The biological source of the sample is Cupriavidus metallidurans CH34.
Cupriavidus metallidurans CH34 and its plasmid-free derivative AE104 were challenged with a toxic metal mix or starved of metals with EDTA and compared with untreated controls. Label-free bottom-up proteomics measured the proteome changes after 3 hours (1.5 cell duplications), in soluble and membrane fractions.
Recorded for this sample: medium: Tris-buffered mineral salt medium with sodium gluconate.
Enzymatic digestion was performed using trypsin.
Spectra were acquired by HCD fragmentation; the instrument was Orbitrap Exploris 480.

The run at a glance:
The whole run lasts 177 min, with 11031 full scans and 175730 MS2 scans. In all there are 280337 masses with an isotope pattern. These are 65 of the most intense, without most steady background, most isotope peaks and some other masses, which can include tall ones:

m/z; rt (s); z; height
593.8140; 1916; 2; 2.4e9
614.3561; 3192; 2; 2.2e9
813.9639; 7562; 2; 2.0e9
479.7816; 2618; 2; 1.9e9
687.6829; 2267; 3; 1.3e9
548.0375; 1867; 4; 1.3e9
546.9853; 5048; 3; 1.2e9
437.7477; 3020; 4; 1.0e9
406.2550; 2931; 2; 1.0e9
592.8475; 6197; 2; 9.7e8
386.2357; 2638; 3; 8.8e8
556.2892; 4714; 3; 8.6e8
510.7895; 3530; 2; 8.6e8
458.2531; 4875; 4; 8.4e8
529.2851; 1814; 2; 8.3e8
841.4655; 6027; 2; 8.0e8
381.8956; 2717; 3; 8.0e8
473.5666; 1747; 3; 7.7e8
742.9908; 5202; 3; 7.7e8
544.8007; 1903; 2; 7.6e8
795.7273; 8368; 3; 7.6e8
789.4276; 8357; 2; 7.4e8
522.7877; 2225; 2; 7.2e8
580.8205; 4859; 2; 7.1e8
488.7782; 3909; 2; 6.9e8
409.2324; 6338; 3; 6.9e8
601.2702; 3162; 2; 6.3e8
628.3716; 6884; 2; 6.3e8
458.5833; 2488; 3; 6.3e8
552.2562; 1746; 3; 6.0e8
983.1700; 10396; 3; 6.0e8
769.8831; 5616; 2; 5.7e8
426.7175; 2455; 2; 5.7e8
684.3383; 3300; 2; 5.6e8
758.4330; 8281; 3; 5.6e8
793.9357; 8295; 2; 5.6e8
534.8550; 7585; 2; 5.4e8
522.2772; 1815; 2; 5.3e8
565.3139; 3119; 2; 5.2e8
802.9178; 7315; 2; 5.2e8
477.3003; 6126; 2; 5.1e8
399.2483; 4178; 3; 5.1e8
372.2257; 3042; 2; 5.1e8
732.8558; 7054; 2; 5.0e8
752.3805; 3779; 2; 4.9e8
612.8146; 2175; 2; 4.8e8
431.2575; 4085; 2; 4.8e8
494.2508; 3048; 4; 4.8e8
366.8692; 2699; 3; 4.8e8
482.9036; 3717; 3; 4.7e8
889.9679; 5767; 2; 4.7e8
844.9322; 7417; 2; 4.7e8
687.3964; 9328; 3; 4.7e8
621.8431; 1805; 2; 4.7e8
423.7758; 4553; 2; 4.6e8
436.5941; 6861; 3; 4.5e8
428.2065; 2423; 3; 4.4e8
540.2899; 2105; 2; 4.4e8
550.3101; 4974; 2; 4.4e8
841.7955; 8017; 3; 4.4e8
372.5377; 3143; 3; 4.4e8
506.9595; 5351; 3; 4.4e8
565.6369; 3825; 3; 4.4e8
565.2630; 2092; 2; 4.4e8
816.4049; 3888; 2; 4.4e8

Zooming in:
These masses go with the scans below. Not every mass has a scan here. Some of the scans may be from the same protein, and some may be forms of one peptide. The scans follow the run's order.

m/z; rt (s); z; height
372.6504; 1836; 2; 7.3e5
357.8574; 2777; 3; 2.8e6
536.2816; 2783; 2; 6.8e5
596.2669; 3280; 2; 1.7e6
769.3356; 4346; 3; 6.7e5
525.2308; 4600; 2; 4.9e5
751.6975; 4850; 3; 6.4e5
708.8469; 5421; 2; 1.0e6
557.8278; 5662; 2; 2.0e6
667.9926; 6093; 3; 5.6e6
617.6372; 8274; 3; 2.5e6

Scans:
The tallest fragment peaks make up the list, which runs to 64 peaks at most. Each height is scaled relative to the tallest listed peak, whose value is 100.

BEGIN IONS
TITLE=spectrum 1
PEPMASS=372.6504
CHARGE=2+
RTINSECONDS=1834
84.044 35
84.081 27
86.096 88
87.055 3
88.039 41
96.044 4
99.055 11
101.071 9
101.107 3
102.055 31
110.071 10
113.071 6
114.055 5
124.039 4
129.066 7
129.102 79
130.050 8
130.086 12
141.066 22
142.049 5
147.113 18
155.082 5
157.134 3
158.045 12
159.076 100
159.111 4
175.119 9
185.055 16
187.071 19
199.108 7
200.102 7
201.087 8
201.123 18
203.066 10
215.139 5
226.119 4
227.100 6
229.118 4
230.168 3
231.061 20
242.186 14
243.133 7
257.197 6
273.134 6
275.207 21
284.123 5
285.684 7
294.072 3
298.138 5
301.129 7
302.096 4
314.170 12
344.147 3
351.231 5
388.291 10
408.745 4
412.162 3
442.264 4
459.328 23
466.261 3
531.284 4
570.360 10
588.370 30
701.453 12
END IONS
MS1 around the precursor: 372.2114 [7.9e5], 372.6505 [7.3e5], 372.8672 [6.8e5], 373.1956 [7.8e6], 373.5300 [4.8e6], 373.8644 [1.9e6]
Putative peptide: no peptide assigned

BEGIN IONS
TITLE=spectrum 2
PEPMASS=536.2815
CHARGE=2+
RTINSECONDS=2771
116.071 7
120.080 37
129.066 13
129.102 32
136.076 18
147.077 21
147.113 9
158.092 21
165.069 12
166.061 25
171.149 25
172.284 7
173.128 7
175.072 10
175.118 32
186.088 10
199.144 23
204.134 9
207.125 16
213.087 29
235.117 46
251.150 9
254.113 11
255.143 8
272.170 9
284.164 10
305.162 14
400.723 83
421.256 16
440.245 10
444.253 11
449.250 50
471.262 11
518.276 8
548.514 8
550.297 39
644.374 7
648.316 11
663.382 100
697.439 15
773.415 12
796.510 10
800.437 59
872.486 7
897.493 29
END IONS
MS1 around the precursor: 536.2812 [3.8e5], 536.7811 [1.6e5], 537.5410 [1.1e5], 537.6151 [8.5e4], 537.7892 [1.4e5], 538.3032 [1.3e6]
Putative peptide: SSPHLEVFR [99%]
Source protein: Chaperone protein HtpG (htpG, Q1LKE3)
Matched peaks: y_5 663.382, y_6^2 400.723, y_6 800.437, y_7^2 449.250, internal PH 235.117, y_4 550.297, imm F 120.080, y_1 175.118, y_7 897.493, a_2 147.077, y_1-NH3 158.092, y_3 421.256, internal PH-CO 207.125, y_2-NH3 305.162, b_3-H2O 254.113, y_7-H2O^2 440.245, b_2 175.072, internal HL 251.150

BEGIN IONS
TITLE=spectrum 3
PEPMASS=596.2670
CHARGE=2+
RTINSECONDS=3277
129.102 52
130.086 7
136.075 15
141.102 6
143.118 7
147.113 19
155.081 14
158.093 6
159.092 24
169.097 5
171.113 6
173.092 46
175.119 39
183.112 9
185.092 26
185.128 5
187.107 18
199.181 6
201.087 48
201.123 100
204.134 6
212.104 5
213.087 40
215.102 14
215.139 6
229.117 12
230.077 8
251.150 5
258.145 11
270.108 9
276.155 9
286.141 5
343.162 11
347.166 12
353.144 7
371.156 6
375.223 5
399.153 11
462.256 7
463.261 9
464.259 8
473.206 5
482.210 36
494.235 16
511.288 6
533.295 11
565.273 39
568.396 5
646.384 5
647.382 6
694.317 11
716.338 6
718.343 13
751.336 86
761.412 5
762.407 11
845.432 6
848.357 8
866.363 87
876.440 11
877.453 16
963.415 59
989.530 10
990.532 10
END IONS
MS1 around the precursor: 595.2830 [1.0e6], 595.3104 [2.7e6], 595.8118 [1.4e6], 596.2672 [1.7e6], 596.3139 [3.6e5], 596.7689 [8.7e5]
Putative peptide: DLPDGEAFGDR [99%]
Source protein: Chaperone protein HtpG (htpG, Q1LKE3)
Matched peaks: a_2 201.123, y_8 866.363, y_7 751.336, y_9 963.415, internal EA 201.087, internal EA-CO 173.092, internal PD 213.087, y_5 565.273, y_1 175.119, y_9^2 482.210, internal PD-CO 185.092, y_4 494.235, b_2 229.117, y_3 347.166, internal PDGE 399.153, y_6 694.317, internal PDG 270.108, y_8-H2O 848.357, y_1-NH3 158.093, y_9-H2O^2 473.206

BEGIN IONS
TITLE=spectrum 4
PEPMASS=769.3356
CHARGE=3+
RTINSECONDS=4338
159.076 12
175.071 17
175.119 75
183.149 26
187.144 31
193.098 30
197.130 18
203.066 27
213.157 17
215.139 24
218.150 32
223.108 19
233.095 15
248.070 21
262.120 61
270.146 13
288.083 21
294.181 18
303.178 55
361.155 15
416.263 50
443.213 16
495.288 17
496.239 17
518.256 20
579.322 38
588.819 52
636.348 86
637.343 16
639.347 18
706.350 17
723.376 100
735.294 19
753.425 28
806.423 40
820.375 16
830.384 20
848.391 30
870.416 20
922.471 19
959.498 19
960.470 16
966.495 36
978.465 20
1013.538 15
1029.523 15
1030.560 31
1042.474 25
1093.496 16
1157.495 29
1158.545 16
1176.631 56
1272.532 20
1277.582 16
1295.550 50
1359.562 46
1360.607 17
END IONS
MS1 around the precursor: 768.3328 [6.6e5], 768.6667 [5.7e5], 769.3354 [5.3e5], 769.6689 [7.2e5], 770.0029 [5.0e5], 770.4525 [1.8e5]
Putative peptide: LTDSASC(+57.02)LVSDDGDM(+15.99)SGYLQR [99%]
Source protein: Chaperone protein HtpG (htpG, Q1LKE3)
Matched peaks: y_6 723.376, y_5 636.348, y_1 175.119, y_2 303.178, y_3 416.263, y_12-CH4SO 1295.550, y_12 1359.562, y_4 579.322, a_2 187.144, b_8 848.391, y_10 1157.495, internal DS 203.066, y_9 1042.474, b_2 215.139, internal DDG 288.083, internal SC(+57.02) 248.070, y_9-CH4SO 978.465, b_8-H2O 830.384, y_7 870.416, y_11 1272.532, b_7 735.294, b_2-H2O 197.130, y_6-NH3 706.350, internal DS-CO 175.071, y_10-CH4SO 1093.496, internal SC(+57.02)L 361.155, internal SA 159.076

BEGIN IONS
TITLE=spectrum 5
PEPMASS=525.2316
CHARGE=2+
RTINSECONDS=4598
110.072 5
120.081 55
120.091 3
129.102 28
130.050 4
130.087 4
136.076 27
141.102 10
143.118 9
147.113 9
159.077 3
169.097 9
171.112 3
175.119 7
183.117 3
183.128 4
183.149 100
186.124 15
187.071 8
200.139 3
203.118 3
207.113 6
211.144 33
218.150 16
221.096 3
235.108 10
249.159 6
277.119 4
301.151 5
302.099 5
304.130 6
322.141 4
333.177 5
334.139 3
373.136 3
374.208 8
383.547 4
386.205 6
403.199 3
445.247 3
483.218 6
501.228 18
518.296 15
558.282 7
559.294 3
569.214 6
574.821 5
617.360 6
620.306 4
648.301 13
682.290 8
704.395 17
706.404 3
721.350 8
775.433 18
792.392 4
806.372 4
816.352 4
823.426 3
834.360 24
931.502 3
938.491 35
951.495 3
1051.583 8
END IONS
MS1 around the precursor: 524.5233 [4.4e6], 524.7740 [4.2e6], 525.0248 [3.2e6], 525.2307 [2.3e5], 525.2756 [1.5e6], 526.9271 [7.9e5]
Putative peptide: no peptide assigned

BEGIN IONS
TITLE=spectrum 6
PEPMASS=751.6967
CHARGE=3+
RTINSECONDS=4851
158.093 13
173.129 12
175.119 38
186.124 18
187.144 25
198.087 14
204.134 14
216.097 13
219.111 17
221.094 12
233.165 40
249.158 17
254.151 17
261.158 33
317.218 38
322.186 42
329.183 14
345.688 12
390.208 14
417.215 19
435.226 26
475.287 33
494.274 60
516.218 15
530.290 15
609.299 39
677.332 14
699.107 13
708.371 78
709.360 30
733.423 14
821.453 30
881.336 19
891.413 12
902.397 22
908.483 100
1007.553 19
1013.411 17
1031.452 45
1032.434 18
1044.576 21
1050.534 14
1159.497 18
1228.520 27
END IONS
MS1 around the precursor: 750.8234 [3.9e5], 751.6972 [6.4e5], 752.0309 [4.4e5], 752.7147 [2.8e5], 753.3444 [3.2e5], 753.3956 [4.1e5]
Putative peptide: FATTHGDTAEQSVSLVDYVGR [99%]
Source protein: Chaperone protein HtpG (htpG, Q1LKE3)
Matched peaks: y_8 908.483, y_6 708.371, y_4 494.274, b_10 1031.452, y_5 609.299, y_1 175.119, y_7 821.453, b_12-H2O 1228.520, b_9 902.397, y_9 1007.553, b_11 1159.497, b_2 219.111, b_10^2 516.218, internal QS-H2O 198.087, internal QS 216.097, y_1-NH3 158.093, y_6-H2O^2 345.688

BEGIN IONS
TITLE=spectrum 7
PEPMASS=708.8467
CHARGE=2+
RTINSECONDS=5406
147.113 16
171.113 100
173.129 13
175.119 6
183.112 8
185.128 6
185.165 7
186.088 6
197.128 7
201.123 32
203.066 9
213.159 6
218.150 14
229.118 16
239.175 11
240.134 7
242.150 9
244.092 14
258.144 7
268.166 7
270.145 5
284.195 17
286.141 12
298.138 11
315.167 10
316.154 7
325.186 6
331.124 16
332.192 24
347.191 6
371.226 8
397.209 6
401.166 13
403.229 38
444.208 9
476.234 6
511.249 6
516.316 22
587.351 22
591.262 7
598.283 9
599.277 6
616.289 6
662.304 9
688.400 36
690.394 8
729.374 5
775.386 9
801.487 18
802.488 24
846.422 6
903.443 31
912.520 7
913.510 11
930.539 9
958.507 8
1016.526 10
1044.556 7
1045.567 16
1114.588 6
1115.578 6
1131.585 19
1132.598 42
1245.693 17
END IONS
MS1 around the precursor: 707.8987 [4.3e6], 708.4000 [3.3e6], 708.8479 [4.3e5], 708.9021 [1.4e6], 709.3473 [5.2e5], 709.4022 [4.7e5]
Putative peptide: GDLDLGALADEAEK [98%]
Source protein: Chaperone protein HtpG (htpG, Q1LKE3)
Matched peaks: y_9 903.443, y_1 147.113, b_4 401.166, b_3 286.141, y_10 1016.526, y_7 775.386, y_6 662.304, a_3 258.144, y_5 591.262, y_3 347.191, y_8 846.422, y_4 476.234
Probably co-isolated: AVLSDQLTALANAK, 2+, precursor 707.90. Ions: b_2 171.113, y_2 218.150, b_3 284.195, y_3 332.192, y_4 403.229, y_5 516.316, y_6 587.351, y_7 688.400, y_8 801.487

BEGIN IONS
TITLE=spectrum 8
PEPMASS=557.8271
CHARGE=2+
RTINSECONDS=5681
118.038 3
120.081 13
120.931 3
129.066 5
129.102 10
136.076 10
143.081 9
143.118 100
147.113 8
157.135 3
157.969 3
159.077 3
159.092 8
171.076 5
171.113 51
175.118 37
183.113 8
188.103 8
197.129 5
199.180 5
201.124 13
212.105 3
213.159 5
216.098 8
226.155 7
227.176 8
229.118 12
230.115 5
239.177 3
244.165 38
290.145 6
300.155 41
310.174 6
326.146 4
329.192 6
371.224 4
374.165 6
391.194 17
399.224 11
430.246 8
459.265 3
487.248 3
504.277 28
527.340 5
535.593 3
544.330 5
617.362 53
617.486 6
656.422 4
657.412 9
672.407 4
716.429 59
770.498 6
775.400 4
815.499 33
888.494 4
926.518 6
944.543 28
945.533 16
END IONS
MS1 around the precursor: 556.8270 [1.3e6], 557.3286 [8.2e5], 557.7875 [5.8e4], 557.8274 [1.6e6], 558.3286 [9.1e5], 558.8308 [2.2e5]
Putative peptide: GIEVVLLTDR [99%]
Source protein: Chaperone protein HtpG (htpG, Q1LKE3)
Matched peaks: a_2 143.118, y_6 716.429, y_5 617.362, b_2 171.113, b_3 300.155, y_1 175.118, y_7 815.499, y_8 944.543, y_4 504.277, y_3 391.194, internal EV-CO 201.124, internal EV 229.118, b_4 399.224, internal LL 227.176, y_2 290.145, y_3-NH3 374.165, internal LL-CO 199.180, internal VL 213.159, y_4-NH3 487.248

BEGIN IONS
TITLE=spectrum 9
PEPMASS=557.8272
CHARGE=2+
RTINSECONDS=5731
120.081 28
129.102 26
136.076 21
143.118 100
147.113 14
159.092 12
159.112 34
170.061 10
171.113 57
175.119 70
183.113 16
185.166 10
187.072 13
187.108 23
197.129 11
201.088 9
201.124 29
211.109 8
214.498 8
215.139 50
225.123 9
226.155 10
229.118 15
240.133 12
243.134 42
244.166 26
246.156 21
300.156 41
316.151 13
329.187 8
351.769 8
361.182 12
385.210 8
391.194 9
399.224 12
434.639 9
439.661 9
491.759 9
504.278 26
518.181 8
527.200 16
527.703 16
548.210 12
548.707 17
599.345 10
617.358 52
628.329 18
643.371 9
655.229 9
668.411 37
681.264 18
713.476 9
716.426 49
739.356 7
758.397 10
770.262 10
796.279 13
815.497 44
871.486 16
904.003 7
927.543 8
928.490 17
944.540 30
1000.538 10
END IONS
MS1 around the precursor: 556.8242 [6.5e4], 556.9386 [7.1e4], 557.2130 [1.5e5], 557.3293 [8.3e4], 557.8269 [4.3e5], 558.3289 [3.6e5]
Same precursor as scan 8. Recurring here: that scan's b_4, y_1, y_3, y_4, y_5, y_6, y_7 and y_8.
Putative peptide: GIEVVLLTDR [99%]
Source protein: Chaperone protein HtpG (htpG, Q1LKE3)
Matched peaks: a_2 143.118, y_1 175.119, b_2 171.113, y_5 617.358, y_6 716.426, y_7 815.497, b_3 300.156, y_8 944.540, y_4 504.278, b_4 399.224, y_5-H2O 599.345, y_3 391.194

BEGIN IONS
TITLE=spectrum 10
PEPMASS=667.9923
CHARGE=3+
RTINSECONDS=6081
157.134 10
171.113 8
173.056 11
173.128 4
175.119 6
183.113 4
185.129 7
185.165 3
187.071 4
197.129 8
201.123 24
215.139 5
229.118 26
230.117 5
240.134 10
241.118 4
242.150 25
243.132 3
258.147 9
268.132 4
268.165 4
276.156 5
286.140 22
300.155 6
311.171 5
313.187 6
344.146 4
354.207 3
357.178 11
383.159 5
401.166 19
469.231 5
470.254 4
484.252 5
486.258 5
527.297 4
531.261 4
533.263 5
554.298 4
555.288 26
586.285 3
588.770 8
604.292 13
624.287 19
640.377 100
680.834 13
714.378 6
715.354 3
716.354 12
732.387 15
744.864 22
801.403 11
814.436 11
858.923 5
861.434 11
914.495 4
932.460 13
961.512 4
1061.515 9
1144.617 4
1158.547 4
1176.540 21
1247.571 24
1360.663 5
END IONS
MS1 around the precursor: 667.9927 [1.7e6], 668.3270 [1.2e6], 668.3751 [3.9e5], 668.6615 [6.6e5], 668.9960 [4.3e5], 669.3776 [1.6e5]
Against scan 7, this peptide measures about 585.28 Da heavier. Shared peaks include scan 7's b_3 and b_4. Shifted by that mass: that scan's y_1 to 732.387 (y_6 here), y_3 to 932.460 (y_8 here), y_4 to 1061.515 (y_9 here), y_5 to 1176.540 (y_10 here), y_6 to 1247.571 (y_11 here).
Putative peptide: GDLDLGALADEAEKAEQEK [99%]
Source protein: Chaperone protein HtpG (htpG, Q1LKE3)
Matched peaks: internal DL 229.118, internal LGA 242.150, y_11 1247.571, internal DL-CO 201.123, y_14^2 744.864, b_3 286.140, y_10 1176.540, b_4 401.166, y_11^2 624.287, y_6 732.387, y_8 932.460, y_12^2 680.834, y_5 604.292, y_13^2 716.354, internal DLGA 357.178, y_7 861.434, b_2 173.056, y_15^2 801.403, internal AL-CO 157.134, y_9 1061.515, a_3 258.147, internal LG 171.113, y_10^2 588.770, internal AL 185.129, internal GALA 313.187, y_6-H2O 714.378, internal LAD 300.155, y_2 276.156, y_16^2 858.923, y_12 1360.663, b_4-H2O 383.159, y_4 533.263, internal DLD 344.146, y_9^2 531.261, internal AD 187.071, b_3-H2O 268.132, y_5-H2O 586.285, y_6-NH3 715.354

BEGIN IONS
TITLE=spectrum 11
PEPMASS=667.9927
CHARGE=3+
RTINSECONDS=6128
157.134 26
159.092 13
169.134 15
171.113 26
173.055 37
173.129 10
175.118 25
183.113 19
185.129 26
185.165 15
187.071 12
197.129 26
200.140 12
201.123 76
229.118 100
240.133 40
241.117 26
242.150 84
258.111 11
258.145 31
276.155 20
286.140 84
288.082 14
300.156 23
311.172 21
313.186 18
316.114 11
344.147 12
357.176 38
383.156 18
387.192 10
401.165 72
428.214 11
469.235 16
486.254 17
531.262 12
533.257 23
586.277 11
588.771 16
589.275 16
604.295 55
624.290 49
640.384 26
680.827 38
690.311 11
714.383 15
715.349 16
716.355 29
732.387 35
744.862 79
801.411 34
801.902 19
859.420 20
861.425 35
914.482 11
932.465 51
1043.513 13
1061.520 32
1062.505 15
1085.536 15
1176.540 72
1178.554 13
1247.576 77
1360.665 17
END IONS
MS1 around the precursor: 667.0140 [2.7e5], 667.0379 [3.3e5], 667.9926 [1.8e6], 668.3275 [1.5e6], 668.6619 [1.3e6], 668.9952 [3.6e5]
Same precursor as scan 10. Recurring here: scan 10's y_10^2, y_11, y_11^2, y_12, y_12^2, y_13^2, y_14^2 and y_15^2.
Putative peptide: GDLDLGALADEAEKAEQEK [99%]
Source protein: Chaperone protein HtpG (htpG, Q1LKE3)
Matched peaks: internal DL 229.118, internal LGA 242.150, b_3 286.140, y_14^2 744.862, y_11 1247.576, internal DL-CO 201.123, y_10 1176.540, b_4 401.165, y_5 604.295, y_8 932.465, y_11^2 624.290, y_12^2 680.827, internal DLGA 357.176, b_2 173.055, y_7 861.425, y_6 732.387, y_15^2 801.411, y_9 1061.520, a_3 258.145, y_13^2 716.355, internal AL-CO 157.134, internal LG 171.113, internal AL 185.129, y_4 533.257, internal LAD 300.156, y_2 276.155, internal GALA 313.186, b_4-H2O 383.156, y_12 1360.665, y_6-NH3 715.349, y_10^2+i 589.275, y_10^2 588.771, y_6-H2O 714.383, y_9-H2O 1043.513, internal AD 187.071, y_9^2 531.262, internal DLD 344.147, internal KA 200.140, y_5-H2O 586.277, internal ADE 316.114, y_3-NH3 387.192

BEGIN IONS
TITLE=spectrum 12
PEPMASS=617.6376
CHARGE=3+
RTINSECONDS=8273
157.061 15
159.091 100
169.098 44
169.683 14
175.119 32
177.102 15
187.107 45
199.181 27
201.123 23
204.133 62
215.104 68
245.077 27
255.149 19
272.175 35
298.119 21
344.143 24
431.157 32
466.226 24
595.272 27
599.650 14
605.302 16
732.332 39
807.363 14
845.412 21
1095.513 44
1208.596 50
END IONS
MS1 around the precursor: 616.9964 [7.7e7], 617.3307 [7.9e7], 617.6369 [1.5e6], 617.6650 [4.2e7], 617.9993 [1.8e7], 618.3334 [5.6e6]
Putative peptide: VDEWLLSYLHEFDGK [99%]
Source protein: Chaperone protein HtpG (htpG, Q1LKE3)
Matched peaks: imm W 159.091, b_2 215.104, y_2 204.133, y_10 1208.596, a_2 187.107, y_9 1095.513, y_6 732.332, internal DEW 431.157, y_5 595.272, internal DE 245.077, y_4 466.226, b_3 344.143, internal LS 201.123, y_7 845.412

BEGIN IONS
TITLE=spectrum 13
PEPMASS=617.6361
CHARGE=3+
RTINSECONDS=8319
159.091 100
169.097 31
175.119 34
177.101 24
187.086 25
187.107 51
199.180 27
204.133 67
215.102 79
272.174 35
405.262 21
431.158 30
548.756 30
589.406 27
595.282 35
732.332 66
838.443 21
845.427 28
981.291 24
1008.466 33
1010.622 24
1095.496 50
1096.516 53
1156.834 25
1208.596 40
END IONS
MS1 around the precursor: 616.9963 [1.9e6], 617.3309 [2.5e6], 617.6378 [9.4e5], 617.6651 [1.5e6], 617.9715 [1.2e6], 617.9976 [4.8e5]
The same precursor as scan 12. The peaks in common include that scan's b_2, y_2, y_5, y_6, y_7, y_9 and y_10.
Putative peptide: VDEWLLSYLHEFDGK [99%]
Source protein: Chaperone protein HtpG (htpG, Q1LKE3)
Matched peaks: imm W 159.091, b_2 215.102, y_2 204.133, y_6 732.332, a_2 187.107, y_9 1095.496, y_10 1208.596, y_5 595.282, y_8 1008.466, internal DEW 431.158, y_7 845.427

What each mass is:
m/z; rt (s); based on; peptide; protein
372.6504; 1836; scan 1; unlabelled; -
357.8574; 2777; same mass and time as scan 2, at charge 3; SSPHLEVFR; htpG
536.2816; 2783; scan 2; SSPHLEVFR; htpG
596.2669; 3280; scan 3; DLPDGEAFGDR; htpG
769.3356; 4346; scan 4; LTDSASC(+57.02)LVSDDGDM(+15.99)SGYLQR; htpG
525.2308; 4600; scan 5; unlabelled; -
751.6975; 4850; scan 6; FATTHGDTAEQSVSLVDYVGR; htpG
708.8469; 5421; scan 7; GDLDLGALADEAEK; htpG
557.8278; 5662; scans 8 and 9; GIEVVLLTDR; htpG
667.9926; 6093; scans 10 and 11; GDLDLGALADEAEKAEQEK; htpG
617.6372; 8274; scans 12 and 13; VDEWLLSYLHEFDGK; htpG

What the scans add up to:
- Scans 2, 3, 4, 6, 7, 8, 9, 10, 11, 12 and 13: 8 peptides of Chaperone protein HtpG (htpG, Q1LKE3). These scans cover residues 411-431, 452-460, 463-487, 495-513, 542-562 and 592-602 of its 633 residues.